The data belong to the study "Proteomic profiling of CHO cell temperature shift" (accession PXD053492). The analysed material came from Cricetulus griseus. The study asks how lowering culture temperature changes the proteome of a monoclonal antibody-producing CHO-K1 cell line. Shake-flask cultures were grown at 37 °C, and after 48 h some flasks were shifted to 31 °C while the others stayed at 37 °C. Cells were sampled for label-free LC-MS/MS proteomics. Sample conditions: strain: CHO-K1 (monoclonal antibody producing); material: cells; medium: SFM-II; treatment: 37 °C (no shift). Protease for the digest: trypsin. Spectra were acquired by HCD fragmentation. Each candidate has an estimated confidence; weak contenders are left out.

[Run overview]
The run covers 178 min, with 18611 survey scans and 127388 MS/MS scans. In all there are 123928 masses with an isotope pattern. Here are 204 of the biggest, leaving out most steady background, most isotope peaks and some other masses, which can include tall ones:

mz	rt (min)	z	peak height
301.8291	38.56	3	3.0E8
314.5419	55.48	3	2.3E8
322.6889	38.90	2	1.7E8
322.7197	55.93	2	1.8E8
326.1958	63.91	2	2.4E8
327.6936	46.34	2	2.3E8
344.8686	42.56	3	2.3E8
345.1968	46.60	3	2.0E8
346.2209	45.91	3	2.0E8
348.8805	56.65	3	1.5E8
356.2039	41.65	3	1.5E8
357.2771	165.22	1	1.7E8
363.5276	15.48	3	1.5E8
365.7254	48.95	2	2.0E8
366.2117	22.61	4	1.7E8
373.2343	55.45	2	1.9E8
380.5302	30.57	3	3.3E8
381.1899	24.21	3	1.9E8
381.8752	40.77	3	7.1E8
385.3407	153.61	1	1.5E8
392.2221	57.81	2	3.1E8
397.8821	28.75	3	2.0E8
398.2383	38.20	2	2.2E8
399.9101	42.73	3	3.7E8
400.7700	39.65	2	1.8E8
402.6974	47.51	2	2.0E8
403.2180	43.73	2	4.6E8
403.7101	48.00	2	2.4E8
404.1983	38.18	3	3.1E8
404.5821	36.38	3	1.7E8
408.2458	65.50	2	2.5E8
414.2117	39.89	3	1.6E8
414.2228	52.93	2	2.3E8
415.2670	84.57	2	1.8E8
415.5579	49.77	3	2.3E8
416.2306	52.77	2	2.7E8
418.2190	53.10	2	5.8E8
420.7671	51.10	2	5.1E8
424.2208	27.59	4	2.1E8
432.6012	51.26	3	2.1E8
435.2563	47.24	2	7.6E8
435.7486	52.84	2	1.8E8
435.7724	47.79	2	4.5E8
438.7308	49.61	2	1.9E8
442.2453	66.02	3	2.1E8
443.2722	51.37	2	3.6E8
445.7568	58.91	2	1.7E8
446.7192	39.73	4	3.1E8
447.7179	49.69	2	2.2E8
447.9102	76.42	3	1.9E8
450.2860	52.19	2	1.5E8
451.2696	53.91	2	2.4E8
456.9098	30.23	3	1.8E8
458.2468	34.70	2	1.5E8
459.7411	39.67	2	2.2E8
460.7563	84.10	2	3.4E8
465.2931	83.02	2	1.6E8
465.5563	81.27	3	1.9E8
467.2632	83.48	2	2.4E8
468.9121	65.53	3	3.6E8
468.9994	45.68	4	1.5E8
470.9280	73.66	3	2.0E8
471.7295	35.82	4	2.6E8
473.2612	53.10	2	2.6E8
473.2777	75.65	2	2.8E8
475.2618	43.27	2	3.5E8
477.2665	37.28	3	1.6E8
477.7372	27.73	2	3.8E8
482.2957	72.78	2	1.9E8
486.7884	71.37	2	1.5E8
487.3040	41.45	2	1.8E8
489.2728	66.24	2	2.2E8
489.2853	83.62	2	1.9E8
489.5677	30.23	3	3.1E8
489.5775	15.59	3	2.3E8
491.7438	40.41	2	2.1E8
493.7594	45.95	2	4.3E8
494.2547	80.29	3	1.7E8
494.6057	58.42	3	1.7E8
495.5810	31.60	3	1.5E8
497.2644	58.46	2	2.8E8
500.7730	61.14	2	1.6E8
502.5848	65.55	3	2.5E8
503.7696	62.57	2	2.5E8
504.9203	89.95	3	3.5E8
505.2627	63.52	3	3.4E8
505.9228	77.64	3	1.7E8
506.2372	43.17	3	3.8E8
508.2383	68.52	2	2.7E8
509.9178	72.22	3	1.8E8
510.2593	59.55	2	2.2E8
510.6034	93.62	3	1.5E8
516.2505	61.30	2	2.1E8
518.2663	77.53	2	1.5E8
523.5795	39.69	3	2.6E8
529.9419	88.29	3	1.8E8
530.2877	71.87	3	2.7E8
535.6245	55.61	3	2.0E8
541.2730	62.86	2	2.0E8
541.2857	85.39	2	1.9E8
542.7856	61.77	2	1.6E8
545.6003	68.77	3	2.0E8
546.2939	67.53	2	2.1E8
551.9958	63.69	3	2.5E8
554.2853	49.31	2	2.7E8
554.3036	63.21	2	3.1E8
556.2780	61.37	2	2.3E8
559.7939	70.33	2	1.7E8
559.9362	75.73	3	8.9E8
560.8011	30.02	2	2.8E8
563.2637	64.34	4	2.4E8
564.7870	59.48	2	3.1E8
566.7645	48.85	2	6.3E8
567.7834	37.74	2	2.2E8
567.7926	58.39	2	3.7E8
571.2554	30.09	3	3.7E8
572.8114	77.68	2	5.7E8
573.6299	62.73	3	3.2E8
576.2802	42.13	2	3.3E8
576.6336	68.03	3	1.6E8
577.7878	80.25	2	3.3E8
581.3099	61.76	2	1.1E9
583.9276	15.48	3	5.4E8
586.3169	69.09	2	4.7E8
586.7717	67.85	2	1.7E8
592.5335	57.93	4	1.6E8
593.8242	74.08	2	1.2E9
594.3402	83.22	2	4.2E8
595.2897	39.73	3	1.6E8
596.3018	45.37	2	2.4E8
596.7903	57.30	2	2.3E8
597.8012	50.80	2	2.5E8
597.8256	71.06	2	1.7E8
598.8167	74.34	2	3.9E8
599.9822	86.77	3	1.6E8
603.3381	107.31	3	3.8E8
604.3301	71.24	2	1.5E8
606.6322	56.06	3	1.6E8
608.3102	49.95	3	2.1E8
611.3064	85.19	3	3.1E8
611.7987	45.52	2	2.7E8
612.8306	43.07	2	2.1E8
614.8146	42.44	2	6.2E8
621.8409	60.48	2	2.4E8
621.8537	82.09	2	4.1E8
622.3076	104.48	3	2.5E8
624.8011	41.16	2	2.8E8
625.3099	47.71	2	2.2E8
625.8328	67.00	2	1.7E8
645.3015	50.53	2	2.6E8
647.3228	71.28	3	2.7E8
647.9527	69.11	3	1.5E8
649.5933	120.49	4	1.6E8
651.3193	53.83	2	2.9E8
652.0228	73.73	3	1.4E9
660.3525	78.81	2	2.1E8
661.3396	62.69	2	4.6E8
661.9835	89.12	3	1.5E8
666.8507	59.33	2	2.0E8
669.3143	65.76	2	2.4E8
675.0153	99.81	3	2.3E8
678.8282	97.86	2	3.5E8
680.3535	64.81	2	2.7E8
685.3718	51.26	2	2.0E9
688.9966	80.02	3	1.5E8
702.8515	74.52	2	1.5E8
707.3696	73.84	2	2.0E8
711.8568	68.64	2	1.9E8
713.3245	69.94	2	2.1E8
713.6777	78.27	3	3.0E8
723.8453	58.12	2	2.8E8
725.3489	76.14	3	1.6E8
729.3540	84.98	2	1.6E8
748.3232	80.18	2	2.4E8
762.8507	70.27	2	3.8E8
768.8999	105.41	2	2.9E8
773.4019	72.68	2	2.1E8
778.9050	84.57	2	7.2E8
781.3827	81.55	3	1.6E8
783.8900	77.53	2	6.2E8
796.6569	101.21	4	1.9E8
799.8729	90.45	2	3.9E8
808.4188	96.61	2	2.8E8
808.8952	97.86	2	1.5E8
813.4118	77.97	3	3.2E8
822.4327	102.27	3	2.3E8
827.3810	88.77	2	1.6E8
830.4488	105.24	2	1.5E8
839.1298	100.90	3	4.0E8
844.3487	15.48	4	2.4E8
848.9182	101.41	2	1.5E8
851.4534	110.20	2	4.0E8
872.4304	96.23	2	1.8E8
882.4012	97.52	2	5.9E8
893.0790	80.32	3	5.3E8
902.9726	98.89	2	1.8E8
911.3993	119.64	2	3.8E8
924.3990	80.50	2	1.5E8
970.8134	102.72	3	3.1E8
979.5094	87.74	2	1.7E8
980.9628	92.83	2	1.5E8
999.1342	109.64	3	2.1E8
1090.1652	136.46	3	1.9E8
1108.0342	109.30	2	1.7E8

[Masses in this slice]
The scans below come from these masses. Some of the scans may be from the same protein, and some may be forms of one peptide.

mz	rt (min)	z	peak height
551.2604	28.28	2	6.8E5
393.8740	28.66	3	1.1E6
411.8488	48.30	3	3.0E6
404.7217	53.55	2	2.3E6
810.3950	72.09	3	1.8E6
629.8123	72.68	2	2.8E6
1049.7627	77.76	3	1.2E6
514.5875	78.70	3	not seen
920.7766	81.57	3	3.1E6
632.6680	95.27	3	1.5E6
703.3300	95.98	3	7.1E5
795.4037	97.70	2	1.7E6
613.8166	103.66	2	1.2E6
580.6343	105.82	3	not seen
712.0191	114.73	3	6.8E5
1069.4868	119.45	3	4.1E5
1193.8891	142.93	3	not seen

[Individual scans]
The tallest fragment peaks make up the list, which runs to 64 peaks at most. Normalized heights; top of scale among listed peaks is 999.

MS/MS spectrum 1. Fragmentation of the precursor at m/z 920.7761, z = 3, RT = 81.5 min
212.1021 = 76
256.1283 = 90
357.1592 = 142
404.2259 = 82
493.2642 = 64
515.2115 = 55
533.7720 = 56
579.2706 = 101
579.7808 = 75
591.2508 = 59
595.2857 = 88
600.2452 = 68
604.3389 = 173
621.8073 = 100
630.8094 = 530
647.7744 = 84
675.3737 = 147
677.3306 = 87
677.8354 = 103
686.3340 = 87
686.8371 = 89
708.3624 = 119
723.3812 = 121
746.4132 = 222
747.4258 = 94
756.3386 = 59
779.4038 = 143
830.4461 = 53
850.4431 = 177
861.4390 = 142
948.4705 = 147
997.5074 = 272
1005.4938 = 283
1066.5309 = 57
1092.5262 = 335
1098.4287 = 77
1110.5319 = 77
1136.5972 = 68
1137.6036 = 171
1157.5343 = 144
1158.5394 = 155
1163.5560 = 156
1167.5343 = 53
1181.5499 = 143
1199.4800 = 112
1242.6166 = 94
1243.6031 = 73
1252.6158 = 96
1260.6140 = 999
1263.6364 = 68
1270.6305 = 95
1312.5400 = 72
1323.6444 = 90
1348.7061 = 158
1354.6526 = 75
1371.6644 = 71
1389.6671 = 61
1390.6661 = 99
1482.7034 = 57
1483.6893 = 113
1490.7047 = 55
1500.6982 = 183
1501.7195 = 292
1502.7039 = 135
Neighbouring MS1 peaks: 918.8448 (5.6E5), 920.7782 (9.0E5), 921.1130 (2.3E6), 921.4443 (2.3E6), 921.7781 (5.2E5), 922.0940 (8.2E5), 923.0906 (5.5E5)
Assigned peaks: y(3) +QTR = 404.2259, y(5) +SI = 604.3389, y(6) +A = 675.3737, y(7) +A = 746.4132, y(8) +D = 861.4390, y(9) +S = 948.4705, y(10) +G = 1005.4938, y(11) +S = 1092.5262, y(12) +A = 1163.5560, y(13) +P = 1260.6140, y(13)++ = 630.8094, y(14) +E = 1389.6671, y(15) +T = 1490.7047, b(6) = 595.2857, b(7) +I = 708.3624, b(8) +A = 779.4038, b(9) +A = 850.4431, b(10) +F = 997.5074, b(11) +C[+57.0215] = 1157.5343, b(11)++ = 579.2706, b(12) +L = 1270.6305, b(13) +T = 1371.6644, b(13)++ = 686.3340, b(14) +E = 1500.6982, y(13)-H2O = 1242.6166, y(13)-NH3 = 1243.6031, y(13)-H2O++ = 621.8073, b(12)-H2O = 1252.6158, b(13)-H2O++ = 677.3306, b(14)-H2O = 1482.7034, int. PAS = 256.1283, int. PASGSD = 515.2115, b(13)-H2O++ isotope = 677.8354, b(13)++ isotope = 686.8371, b(11) isotope = 1158.5394, y(14) isotope = 1390.6661
Proposed peptides:
- LASGEHIAAFC[+57.0215]LTEPASGSDAASIQTR	99%

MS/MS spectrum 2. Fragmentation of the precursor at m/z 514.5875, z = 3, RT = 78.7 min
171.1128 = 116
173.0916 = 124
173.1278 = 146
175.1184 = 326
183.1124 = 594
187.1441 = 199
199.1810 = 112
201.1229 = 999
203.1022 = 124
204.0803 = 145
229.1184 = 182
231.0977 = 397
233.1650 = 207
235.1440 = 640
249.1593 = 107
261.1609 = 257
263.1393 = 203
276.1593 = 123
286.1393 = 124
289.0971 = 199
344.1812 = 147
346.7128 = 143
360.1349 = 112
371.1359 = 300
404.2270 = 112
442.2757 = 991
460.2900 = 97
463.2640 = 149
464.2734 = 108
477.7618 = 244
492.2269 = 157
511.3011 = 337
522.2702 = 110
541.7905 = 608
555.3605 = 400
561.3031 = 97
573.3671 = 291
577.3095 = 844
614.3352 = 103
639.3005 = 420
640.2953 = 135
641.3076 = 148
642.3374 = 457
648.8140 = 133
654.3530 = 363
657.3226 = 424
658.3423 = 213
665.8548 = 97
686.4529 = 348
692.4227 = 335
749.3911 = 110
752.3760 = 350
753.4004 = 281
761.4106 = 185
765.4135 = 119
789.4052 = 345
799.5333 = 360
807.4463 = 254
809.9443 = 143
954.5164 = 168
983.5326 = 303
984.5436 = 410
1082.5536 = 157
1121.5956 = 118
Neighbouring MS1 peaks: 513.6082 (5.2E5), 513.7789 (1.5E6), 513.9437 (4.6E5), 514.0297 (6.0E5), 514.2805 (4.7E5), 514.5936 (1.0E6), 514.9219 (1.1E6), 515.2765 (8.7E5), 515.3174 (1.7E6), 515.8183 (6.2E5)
Assigned peaks: y(1) +R = 175.1184, y(4) +PGL = 442.2757, y(5) +L = 555.3605, y(6) +H = 692.4227, y(6)++ = 346.7128, y(7) +D = 807.4463, y(7)++ = 404.2270, y(8) +F = 954.5164, y(8)++ = 477.7618, y(10)++ +GA = 541.7905, y(11)++ +A = 577.3095, y(12)++ +C[+57.0215] = 657.3226, b(2) +EV = 229.1184, y(12)-NH3++ = 648.8140, b(3)-H2O = 371.1359, a(2) = 201.1229, int. C[+57.0215]AG = 289.0971, int. C[+57.0215]AGA = 360.1349
Proposed peptides:
- EVC[+57.0215]AGAFDHLPGLR	99%
Probable co-eluting peptide: TEIIILATR (2+, m/z 515.32): b(2) = 231.0977, b(3) = 344.1812, y(4) = 460.2900, y(5) = 573.3671, y(6) = 686.4529

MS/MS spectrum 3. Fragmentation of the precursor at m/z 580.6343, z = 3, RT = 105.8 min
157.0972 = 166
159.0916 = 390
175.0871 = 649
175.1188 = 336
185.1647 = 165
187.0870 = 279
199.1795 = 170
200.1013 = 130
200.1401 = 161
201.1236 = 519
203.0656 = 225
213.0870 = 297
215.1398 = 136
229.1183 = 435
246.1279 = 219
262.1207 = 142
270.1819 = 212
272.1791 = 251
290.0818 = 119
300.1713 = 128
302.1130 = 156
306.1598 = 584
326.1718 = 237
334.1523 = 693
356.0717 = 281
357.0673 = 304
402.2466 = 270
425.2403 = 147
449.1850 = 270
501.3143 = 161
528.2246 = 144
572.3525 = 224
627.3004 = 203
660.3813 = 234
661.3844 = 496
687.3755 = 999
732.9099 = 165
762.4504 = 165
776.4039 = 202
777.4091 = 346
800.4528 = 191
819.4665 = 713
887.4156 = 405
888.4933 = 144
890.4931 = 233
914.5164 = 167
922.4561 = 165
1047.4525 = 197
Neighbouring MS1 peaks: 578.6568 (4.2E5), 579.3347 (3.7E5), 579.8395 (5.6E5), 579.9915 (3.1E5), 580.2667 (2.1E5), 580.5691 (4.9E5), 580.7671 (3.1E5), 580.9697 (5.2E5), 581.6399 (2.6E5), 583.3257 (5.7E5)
Assigned peaks: y(1) +R = 175.1188, y(3) +LN = 402.2466, y(4) +V = 501.3143, y(5) +A = 572.3525, y(6) +D = 687.3755, y(7) +I = 800.4528, y(8) +N = 914.5164, b(2) +SD = 203.0656, b(5) +PDL = 528.2246, b(6) +V = 627.3004, int. PDL = 326.1718, int. PDLV = 425.2403
Proposed peptides:
- SDPDLVAQNIDAVLNR	99%

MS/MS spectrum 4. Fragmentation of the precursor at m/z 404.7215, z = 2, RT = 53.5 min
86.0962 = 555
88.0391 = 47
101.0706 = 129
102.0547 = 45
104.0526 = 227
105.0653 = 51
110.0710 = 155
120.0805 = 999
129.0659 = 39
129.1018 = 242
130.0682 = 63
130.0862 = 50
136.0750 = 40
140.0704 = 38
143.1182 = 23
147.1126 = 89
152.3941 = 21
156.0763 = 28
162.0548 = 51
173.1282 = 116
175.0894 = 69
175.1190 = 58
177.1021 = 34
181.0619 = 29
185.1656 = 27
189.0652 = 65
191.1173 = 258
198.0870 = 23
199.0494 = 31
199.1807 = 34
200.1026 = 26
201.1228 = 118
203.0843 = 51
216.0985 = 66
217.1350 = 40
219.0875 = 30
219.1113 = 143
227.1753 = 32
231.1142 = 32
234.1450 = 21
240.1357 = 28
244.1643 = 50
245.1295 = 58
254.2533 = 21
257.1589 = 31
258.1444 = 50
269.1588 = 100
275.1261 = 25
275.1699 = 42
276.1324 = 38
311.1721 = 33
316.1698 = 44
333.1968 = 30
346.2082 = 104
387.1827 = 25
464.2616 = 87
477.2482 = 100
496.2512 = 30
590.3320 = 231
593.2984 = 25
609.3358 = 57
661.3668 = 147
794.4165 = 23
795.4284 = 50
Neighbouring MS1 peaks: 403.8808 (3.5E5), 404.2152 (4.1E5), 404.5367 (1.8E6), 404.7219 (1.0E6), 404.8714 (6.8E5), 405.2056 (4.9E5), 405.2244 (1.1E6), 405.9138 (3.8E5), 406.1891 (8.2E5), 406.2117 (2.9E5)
Assigned peaks: y(1) +K = 147.1126, y(2) +Q = 275.1699, y(3) +A = 346.2082, y(4) +M = 477.2482, y(5) +L = 590.3320, y(6) +A = 661.3668, b(2) +FA = 219.1113, y(1)-H2O = 129.1018, y(1)-NH3 = 130.0862, y(2)-H2O = 257.1589, y(2)-NH3 = 258.1444, a(2) = 191.1173, int. MA-CO = 175.0894, int. AQ = 200.1026, int. MA = 203.0843, int. LM-CO = 217.1350, int. LM = 245.1295, int. ALM = 316.1698, immonium L/I = 86.0962, immonium Q = 101.0706, immonium M = 104.0526, immonium F = 120.0805
Proposed peptides:
- FALMAQK	99%

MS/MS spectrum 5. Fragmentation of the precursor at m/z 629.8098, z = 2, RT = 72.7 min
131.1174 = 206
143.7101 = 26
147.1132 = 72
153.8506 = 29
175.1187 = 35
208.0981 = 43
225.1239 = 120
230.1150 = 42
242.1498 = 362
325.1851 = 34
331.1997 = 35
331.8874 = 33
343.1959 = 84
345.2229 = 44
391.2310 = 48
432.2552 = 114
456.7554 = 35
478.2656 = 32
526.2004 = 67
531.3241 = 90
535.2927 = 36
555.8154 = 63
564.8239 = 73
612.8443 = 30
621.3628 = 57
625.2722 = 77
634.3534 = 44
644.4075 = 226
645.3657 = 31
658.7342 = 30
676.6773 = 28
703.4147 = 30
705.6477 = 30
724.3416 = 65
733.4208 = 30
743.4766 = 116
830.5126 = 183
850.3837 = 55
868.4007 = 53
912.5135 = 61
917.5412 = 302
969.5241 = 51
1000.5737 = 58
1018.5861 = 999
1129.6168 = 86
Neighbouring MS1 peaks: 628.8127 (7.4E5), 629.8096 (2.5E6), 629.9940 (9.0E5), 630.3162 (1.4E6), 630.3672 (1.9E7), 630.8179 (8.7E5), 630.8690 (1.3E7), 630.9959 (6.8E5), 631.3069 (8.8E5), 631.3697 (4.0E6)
Assigned peaks: y(1) +K = 147.1132, y(5) = 535.2927, y(6) +V = 634.3534, y(7) +V = 733.4208, b(5) = 526.2004, b(6) +V = 625.2722, b(7) +V = 724.3416
Proposed peptides:
- FSM[+15.9949]GSVVAGM[+15.9949]LK	90%
Probable co-eluting peptide: LQTSSVLVSGLR (2+, m/z 630.37): y(1) = 175.1187, b(2) = 242.1498, b(3) = 343.1959, y(3) = 345.2229, y(4) = 432.2552, y(5) = 531.3241, y(6) = 644.4075, y(7) = 743.4766, y(8) = 830.5126, y(9) = 917.5412, y(10) = 1018.5861

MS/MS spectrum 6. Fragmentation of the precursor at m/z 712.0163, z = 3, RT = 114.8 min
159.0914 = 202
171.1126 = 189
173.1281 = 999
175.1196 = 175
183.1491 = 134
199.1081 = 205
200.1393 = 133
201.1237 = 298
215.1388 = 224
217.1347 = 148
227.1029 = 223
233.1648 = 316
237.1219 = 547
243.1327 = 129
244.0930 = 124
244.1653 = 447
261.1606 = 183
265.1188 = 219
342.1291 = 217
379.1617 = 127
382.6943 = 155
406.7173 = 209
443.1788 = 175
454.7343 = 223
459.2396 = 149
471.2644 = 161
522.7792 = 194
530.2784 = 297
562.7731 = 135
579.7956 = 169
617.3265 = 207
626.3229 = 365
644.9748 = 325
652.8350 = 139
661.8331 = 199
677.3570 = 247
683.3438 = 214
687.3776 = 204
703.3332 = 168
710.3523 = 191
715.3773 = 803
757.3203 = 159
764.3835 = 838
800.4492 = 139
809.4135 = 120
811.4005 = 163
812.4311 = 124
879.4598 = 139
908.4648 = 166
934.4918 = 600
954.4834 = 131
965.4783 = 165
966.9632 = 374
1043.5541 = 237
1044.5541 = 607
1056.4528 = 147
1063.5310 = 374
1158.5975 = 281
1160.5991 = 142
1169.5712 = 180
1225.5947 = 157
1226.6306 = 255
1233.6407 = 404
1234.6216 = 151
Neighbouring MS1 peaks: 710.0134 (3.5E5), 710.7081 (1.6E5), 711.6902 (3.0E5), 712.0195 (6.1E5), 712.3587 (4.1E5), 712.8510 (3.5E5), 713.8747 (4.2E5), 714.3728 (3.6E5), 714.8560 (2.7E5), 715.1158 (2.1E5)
Assigned peaks: no assignments
Proposed peptides: unassigned

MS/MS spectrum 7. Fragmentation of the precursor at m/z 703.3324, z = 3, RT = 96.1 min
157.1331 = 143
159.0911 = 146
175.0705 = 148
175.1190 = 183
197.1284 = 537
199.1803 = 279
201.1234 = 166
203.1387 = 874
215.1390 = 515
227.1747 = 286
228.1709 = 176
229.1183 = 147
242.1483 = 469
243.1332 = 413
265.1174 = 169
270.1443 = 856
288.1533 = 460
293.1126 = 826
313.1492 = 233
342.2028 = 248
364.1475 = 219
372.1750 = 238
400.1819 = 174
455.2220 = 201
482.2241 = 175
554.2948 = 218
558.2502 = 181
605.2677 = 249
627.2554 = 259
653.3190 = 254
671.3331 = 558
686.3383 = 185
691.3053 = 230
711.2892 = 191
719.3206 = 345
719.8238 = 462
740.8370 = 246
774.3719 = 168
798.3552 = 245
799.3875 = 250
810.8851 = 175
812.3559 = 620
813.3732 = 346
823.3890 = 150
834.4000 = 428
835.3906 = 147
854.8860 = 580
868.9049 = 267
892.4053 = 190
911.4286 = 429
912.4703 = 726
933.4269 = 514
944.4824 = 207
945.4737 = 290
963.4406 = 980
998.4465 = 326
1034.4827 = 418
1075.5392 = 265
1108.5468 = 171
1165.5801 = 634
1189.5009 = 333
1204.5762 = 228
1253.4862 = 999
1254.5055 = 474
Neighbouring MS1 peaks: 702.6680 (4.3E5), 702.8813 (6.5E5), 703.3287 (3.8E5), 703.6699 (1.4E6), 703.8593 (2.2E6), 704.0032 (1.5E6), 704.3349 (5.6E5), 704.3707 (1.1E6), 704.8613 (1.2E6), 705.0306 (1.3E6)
Assigned peaks: y(1) +R = 175.1190, y(5) = 711.2892, y(9)++ = 605.2677, y(11)++ +LD = 719.3206, y(12)++ +W = 812.3559, y(13)++ +L = 868.9049, y(14)++ +E = 933.4269, b(2) +LE = 243.1332, b(3) +E = 372.1750, b(5) +LW = 671.3331, b(5)-H2O = 653.3190, a(2) = 215.1390, immonium W = 159.0911, y(11)++ isotope = 719.8238
Proposed peptides:
- LEELWLDRNPMC[+57.0215]DNFR	90%

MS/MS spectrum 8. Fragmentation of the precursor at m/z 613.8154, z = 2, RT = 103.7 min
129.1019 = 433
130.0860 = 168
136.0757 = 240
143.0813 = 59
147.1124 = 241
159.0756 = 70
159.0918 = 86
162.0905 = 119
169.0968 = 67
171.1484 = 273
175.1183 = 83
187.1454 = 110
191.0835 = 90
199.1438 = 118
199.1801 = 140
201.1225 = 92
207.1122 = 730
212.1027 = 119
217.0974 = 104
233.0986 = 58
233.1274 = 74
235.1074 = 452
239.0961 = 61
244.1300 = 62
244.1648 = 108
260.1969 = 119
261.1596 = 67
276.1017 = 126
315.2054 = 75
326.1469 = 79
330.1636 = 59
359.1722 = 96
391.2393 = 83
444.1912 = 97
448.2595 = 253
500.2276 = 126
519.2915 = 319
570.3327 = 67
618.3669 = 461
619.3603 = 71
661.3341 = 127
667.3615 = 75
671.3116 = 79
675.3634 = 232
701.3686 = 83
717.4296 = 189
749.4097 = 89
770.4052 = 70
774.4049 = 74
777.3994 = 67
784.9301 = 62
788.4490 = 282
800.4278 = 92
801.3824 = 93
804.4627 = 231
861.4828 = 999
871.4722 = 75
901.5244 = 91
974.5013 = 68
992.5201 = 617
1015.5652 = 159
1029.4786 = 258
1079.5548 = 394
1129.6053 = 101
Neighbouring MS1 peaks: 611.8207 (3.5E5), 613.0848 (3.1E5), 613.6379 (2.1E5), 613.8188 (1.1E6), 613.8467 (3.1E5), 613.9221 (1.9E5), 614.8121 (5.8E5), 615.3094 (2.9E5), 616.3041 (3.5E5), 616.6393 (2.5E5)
Assigned peaks: y(1) +K = 147.1124, y(2) +L = 260.1969, y(3) +M = 391.2393, y(4) +G = 448.2595, y(5) +A = 519.2915, y(6) +V = 618.3669, y(7) +V = 717.4296, y(8) +S = 804.4627, y(9) +G = 861.4828, y(10) +M = 992.5201, y(11) +S = 1079.5548, b(2) +FS = 235.1074, y(1)-H2O = 129.1019, y(1)-NH3 = 130.0860, y(10)-H2O = 974.5013, b(2)-H2O = 217.0974, a(2) = 207.1122, int. VV-CO = 171.1484, int. VV = 199.1438, int. GSV = 244.1300, int. SMG = 276.1017, int. VAGM = 359.1722
Proposed peptides:
- FSMGSVVAGMLK	99%

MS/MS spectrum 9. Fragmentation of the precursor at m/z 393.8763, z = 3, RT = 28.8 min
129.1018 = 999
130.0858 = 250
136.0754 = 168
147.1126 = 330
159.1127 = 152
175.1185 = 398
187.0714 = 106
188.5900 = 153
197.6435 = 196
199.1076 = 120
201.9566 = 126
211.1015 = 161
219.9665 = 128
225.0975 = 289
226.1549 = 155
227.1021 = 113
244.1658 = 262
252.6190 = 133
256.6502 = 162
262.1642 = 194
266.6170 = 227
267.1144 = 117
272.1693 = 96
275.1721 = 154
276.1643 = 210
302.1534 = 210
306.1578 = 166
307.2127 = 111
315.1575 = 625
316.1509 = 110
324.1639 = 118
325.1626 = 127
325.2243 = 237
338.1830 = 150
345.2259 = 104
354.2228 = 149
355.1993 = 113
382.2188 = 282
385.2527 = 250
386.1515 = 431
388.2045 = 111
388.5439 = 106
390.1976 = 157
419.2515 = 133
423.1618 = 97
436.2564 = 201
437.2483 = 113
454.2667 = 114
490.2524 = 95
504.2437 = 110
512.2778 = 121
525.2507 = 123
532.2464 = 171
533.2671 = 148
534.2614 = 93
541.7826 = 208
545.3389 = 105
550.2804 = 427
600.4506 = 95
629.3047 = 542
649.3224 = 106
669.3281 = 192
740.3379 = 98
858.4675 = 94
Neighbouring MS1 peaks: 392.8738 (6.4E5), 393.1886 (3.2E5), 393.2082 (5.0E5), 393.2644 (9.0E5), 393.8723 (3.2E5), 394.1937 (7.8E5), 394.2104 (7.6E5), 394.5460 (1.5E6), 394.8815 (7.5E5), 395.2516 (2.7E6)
Assigned peaks: no assignments
Proposed peptides: no confident match

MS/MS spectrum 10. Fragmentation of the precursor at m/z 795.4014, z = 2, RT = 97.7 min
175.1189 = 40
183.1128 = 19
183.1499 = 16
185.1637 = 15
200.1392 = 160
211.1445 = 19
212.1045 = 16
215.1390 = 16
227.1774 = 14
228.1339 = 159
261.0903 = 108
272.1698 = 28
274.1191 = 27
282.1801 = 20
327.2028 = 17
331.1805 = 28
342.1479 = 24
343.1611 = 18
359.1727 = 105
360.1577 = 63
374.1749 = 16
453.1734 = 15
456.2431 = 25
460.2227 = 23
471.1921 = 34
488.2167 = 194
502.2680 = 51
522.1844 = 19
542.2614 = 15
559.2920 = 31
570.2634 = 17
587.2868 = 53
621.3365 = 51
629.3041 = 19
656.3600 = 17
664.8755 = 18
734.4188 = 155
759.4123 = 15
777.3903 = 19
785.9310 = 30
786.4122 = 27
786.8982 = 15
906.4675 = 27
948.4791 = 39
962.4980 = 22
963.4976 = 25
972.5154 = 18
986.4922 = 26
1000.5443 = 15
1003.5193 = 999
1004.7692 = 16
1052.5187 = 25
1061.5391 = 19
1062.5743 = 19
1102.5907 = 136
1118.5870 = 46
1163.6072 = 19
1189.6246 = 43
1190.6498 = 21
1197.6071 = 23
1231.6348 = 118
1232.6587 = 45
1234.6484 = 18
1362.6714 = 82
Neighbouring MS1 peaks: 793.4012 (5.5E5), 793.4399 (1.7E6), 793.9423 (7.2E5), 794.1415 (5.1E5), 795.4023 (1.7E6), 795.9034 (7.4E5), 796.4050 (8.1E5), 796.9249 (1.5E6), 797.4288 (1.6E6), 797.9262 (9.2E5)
Assigned peaks: y(1) +R = 175.1189, y(5) = 621.3365, y(6) +L = 734.4188, y(8) +GD = 906.4675, y(9) +P = 1003.5193, y(9)++ = 502.2680, y(10) +V = 1102.5907, y(11) +E = 1231.6348, y(12) +M = 1362.6714, b(2) +NL = 228.1339, b(3) +M = 359.1727, b(4) +E = 488.2167, b(5) +V = 587.2868, y(9)-NH3 = 986.4922, b(3)-NH3 = 342.1479, b(4)-NH3 = 471.1921, b(5)-NH3 = 570.2634, a(2) = 200.1392, a(3) = 331.1805, a(4) = 460.2227, a(5) = 559.2920, int. LP-CO = 183.1499, int. LP = 211.1445, int. ME = 261.0903, int. MEV = 360.1577, int. LME = 374.1749
Proposed peptides:
- NLMEVPGDLPSYVR	99%

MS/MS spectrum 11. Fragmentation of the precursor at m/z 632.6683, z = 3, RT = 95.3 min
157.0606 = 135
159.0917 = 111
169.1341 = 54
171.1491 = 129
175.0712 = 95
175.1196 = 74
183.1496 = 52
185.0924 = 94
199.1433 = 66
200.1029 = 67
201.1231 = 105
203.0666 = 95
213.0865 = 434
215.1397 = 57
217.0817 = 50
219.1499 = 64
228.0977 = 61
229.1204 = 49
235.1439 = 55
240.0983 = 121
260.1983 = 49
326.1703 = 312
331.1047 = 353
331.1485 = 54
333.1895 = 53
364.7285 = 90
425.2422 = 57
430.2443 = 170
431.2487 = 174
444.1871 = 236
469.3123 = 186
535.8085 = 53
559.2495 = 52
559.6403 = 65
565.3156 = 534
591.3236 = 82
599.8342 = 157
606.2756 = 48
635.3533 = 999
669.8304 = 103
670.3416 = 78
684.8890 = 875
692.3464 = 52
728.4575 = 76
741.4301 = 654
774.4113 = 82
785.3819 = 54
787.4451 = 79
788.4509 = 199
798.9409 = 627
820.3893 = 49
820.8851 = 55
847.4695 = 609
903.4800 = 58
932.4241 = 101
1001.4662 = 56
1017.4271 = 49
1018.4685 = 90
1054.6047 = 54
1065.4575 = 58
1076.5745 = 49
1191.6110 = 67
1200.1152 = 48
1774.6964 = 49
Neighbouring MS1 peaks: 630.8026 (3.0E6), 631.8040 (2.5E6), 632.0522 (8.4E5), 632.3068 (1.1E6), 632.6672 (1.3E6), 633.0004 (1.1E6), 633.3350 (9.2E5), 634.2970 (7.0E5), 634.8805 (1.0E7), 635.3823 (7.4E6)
Against scan 3, the neutral mass is about 156.10 Da heavier. Recurring here: that scan's b(2) and y(1). Shifted by that mass: that scan's y(5) to 728.4575 (y(6) here).
Assigned peaks: y(1) +R = 175.1196, y(6) = 728.4575, y(6)++ = 364.7285, y(9)++ +NID = 535.8085, y(10)++ +Q = 599.8342, y(11)++ +A = 635.3533, y(12)++ +V = 684.8890, y(13)++ +L = 741.4301, y(14)++ +D = 798.9409, y(15)++ +P = 847.4695, y(15)+++ = 565.3156, b(2) +SD = 203.0666, y(10)-NH3++ = 591.3236, a(2) = 175.0712, int. DP-CO = 185.0924, int. AQ = 200.1029, int. DL-CO = 201.1231, int. DP = 213.0865, int. DL = 229.1204, int. PDL = 326.1703, int. PDLV = 425.2422
Proposed peptides:
- SDPDLVAQNIDAVLNRR	99%

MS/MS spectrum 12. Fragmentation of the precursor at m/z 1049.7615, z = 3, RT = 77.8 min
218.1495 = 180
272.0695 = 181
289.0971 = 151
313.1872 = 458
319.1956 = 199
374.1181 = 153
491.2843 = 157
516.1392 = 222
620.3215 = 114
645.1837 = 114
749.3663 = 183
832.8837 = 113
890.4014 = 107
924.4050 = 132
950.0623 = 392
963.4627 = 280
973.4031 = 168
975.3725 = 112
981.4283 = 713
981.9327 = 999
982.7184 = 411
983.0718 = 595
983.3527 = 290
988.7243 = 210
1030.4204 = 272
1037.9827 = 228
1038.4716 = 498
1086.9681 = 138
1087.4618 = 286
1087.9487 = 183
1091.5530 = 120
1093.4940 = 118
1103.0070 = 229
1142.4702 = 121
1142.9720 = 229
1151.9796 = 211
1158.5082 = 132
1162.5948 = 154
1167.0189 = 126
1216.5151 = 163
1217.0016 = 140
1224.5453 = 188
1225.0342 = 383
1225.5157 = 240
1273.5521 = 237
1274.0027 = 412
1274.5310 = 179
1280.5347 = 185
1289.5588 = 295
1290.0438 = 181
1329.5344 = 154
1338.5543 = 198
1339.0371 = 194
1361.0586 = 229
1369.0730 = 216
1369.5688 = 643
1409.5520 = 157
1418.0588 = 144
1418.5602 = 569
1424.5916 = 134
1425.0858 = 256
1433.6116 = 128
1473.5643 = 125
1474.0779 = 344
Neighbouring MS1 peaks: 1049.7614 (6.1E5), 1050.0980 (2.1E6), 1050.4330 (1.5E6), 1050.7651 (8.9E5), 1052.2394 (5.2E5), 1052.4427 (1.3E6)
Assigned peaks: y(2) +AK = 218.1495, y(3) +T = 319.1956, y(5) +TA = 491.2843, y(6) +E = 620.3215, y(7) +E = 749.3663, y(9) +DV = 963.4627, y(10) +K = 1091.5530, y(11) +A = 1162.5948, y(17)++ = 973.4031, y(18)++ +N = 1030.4204, y(19)++ +I = 1086.9681, y(24)++ = 1418.0588, b(3) +AIQ = 313.1872, b(8) = 975.3725, y(17)-H3PO4++ = 924.4050, y(18)-H3PO4++ = 981.4283, y(19)-H3PO4++ = 1037.9827, y(20)-H2O++ = 1142.4702, y(20)-NH3++ = 1142.9720, y(21)-H3PO4++ = 1167.0189, y(22)-H3PO4++ = 1224.5453, y(23)-NH3++ = 1329.5344, y(24)-H3PO4++ = 1369.0730, y(24)-NH3++ = 1409.5520, y(25)-NH3++ = 1473.5643, int. EDE = 374.1181, y(18)-H3PO4++ isotope = 981.9327, y(19)++ isotope = 1087.4618, y(24)-H3PO4++ isotope = 1369.5688, y(25)-NH3++ isotope = 1474.0779
Proposed peptides:
- AIQC[+57.0215]EDEEINS[+79.9663]DDEQEAKDVEETATAK	90%

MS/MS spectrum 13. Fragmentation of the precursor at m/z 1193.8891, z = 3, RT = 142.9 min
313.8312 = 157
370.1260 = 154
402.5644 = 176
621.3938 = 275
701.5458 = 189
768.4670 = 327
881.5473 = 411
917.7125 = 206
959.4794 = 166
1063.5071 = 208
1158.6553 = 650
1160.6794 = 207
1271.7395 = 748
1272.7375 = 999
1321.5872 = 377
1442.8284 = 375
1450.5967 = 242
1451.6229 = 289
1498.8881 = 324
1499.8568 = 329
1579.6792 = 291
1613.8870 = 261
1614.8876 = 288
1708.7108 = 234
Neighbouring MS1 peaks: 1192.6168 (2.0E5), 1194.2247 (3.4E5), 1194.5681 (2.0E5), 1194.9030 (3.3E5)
Assigned peaks: y(5) = 621.3938, y(6) +F = 768.4670, y(7) +L = 881.5473, y(9) +NY = 1158.6553, y(10) +L = 1271.7395, y(13) +GGI = 1498.8881, y(14) +D = 1613.8870, b(11) = 1321.5872, b(12) +E = 1450.5967, b(13) +E = 1579.6792, b(14) +E = 1708.7108, y(10) isotope = 1272.7375, y(14) isotope = 1614.8876
Proposed peptides:
- FVTSFHQTDEEEEEEEDGGILNYLFTFLLK	90%

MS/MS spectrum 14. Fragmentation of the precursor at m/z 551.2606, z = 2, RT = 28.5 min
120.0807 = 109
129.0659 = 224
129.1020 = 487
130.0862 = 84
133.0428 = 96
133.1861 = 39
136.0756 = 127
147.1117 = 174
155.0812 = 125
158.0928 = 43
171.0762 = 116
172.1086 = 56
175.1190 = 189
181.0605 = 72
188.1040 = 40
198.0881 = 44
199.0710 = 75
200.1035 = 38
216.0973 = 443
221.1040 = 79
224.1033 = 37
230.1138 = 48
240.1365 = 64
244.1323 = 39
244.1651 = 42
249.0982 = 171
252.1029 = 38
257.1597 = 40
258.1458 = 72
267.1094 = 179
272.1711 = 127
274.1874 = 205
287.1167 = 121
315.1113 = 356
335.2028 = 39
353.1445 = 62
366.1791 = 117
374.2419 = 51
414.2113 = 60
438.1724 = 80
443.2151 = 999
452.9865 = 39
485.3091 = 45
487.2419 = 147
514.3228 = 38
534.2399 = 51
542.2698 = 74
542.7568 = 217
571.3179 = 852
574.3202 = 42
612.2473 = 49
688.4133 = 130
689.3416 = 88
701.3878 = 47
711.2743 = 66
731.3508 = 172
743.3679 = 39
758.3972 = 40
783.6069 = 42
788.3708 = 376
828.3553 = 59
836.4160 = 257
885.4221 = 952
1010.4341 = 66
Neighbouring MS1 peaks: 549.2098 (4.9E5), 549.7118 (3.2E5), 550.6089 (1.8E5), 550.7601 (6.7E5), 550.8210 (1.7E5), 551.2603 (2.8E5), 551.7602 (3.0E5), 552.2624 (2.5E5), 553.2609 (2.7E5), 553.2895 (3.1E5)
Assigned peaks: no assignments
Proposed peptides: no peptide assigned

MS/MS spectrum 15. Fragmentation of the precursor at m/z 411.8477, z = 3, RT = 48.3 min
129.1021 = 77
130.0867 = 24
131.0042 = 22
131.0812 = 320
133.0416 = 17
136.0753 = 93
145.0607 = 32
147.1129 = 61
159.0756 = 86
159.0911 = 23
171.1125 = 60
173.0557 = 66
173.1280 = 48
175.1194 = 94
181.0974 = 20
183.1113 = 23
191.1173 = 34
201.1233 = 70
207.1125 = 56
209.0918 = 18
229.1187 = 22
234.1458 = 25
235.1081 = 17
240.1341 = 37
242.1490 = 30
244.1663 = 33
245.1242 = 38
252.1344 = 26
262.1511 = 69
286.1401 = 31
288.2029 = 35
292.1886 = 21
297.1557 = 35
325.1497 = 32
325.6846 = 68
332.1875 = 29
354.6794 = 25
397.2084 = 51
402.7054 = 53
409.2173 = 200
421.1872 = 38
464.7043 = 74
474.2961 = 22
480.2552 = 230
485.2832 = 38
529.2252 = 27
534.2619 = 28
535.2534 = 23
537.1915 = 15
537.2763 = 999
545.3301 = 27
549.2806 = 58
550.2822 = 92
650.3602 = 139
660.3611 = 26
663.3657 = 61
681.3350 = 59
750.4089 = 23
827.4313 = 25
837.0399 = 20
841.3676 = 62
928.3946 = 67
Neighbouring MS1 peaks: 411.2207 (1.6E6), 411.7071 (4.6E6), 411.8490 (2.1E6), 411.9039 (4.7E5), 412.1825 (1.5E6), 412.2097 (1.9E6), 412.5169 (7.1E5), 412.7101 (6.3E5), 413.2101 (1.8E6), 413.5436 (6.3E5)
Assigned peaks: y(1) +K = 147.1129, y(2) +S = 234.1458, y(3) +Y = 397.2084, y(4) +H = 534.2619, y(5) +F = 681.3350, y(6) +C[+57.0215] = 841.3676, y(6)++ = 421.1872, y(7) +S = 928.3946, y(7)++ = 464.7043, b(2) +SA = 159.0756, y(1)-H2O = 129.1021, y(1)-NH3 = 130.0867, y(8)-H2O++ = 529.2252, a(2) = 131.0812, immonium C(cam) = 133.0416, immonium Y = 136.0753
Proposed peptides:
- SAFSC[+57.0215]FHYSK	99%
Probable co-eluting peptide: GDLGAFSR (2+, m/z 411.71): b(2) = 173.0557, y(1) = 175.1194, y(2) = 262.1511, b(3) = 286.1401, y(3) = 409.2173, y(4) = 480.2552, y(5) = 537.2763, y(6) = 650.3602

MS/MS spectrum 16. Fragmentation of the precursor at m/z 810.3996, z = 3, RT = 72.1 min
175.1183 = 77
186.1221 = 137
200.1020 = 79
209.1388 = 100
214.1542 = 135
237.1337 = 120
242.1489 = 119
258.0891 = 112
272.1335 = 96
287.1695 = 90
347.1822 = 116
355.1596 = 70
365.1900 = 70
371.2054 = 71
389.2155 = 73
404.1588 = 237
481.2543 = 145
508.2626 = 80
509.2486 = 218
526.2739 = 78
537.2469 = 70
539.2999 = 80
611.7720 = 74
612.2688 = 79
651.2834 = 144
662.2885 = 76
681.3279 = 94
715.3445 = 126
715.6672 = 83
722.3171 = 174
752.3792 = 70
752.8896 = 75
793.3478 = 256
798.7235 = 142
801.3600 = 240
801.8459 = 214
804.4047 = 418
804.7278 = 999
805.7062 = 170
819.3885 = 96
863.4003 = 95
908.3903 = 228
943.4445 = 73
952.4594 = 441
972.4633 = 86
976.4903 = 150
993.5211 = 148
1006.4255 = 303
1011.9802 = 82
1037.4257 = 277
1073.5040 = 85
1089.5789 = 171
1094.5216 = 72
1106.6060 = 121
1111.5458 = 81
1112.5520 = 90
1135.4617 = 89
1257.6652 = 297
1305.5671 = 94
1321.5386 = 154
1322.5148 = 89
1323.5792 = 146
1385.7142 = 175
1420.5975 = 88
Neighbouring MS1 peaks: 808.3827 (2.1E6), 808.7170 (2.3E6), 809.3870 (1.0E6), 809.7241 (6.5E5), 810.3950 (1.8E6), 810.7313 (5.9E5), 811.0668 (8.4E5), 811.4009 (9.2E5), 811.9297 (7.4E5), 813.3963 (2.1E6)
Assigned peaks: y(1) +R = 175.1183, y(4) +HNL = 539.2999, y(8) = 972.4633, y(9) +T = 1073.5040, y(12)++ +LNE = 715.3445, b(10) = 1112.5520, y(16)-NH3++ = 952.4594
Proposed peptides:
- FGSDTQHLILNETC[+57.0215]SSVHNLR with an M+1 precursor	75%

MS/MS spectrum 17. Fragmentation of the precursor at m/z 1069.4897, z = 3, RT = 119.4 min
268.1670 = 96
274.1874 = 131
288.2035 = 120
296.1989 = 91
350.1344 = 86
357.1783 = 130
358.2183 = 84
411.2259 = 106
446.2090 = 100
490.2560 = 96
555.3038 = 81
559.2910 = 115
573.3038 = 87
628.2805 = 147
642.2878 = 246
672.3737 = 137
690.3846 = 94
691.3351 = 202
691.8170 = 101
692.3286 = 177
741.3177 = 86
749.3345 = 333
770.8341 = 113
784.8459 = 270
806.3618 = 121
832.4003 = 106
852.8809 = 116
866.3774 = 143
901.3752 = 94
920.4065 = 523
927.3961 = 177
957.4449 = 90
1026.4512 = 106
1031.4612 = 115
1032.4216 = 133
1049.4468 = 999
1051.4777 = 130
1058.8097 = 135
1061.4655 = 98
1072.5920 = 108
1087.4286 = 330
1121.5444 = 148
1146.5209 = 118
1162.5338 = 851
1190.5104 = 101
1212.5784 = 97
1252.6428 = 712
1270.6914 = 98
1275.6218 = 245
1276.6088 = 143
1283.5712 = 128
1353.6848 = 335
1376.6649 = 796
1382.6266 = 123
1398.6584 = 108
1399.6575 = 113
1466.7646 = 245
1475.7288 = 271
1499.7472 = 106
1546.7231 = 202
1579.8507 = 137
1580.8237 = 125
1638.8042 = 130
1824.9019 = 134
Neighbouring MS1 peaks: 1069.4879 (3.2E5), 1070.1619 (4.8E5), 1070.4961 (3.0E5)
Assigned peaks: y(2) +VR = 274.1874, y(4) +SE = 490.2560, y(6) +SN = 691.3351, y(7) +D = 806.3618, y(8) +N = 920.4065, y(9) +E = 1049.4468, y(10) +I = 1162.5338, y(11) +L = 1275.6218, y(12) +T = 1376.6649, y(13) +V = 1475.7288, y(14) +Y = 1638.8042, b(3) +LQD = 357.1783, b(8) = 927.3961, b(9) +C[+57.0215] = 1087.4286, b(11) +PV = 1283.5712, b(11)++ = 642.2878, b(12) +V = 1382.6266, b(12)++ = 691.8170, b(13)++ +D = 749.3345, b(14)++ +A = 784.8459, b(15)++ +Y = 866.3774, y(9)-NH3 = 1032.4216, b(17)-H2O++ = 957.4449, int. PVV = 296.1989, int. DAY = 350.1344, int. PVVD = 411.2259
Proposed peptides:
- LQDPKDDDC[+57.0215]PVVDAYVTLIENDSNSEVR	99%

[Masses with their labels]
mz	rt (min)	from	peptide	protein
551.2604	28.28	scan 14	unlabelled	-
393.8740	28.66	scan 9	unlabelled	-
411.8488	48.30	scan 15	SAFSC[+57.0215]FHYSK	Mitochondrial intermembrane space import and assembly protein 40 (A0A8C2MEM5)
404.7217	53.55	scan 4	FALMAQK	Acad9
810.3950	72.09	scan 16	FGSDTQHLILNETC[+57.0215]SSVHNLR with an M+1 precursor (uncertain)	Elac2, if the peptide is right
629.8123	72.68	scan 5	FSM[+15.9949]GSVVAGM[+15.9949]LK	Acad9
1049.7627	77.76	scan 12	AIQC[+57.0215]EDEEINS[+79.9663]DDEQEAKDVEETATAK	Ncapg
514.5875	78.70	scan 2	EVC[+57.0215]AGAFDHLPGLR	Tpbg
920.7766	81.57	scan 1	LASGEHIAAFC[+57.0215]LTEPASGSDAASIQTR	Acad9
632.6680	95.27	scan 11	SDPDLVAQNIDAVLNRR	Nuclear RNA export factor 1 (G3II27)
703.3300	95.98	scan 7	LEELWLDRNPMC[+57.0215]DNFR	Nuclear RNA export factor 1 (G3II27)
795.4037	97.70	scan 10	NLMEVPGDLPSYVR	Tpbg
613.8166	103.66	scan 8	FSMGSVVAGMLK	Acad9
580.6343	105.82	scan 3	SDPDLVAQNIDAVLNR	Nuclear RNA export factor 1 (G3II27)
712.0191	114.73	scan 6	unlabelled	-
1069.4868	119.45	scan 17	LQDPKDDDC[+57.0215]PVVDAYVTLIENDSNSEVR	Ncapg
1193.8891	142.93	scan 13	FVTSFHQTDEEEEEEEDGGILNYLFTFLLK	Ncapg

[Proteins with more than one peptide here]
- Scans 1, 4, 5 and 8: 3 peptides of Complex I assembly factor ACAD9, mitochondrial (Acad9, A0A061IML4). These scans cover residues 176-202, 312-323 and 353-359 of its 628 residues.
- Scans 2 and 10: 2 peptides of Trophoblast glycoprotein (Tpbg, A0A8C2LGN8). These scans cover residues 81-94 and 132-145 of its 426 residues.
- Scans 3, 7 and 11: 3 peptides of Nuclear RNA export factor 1 (H671_3g9643, G3II27). These scans cover residues 236-252 and 319-334 of its 621 residues.
- Scans 12, 13 and 17: 3 peptides of Condensin complex subunit 3 isoform X1 (Ncapg, A0A9J7EZH4). These scans cover residues 75-104, 168-195 and 661-687 of its 1003 residues.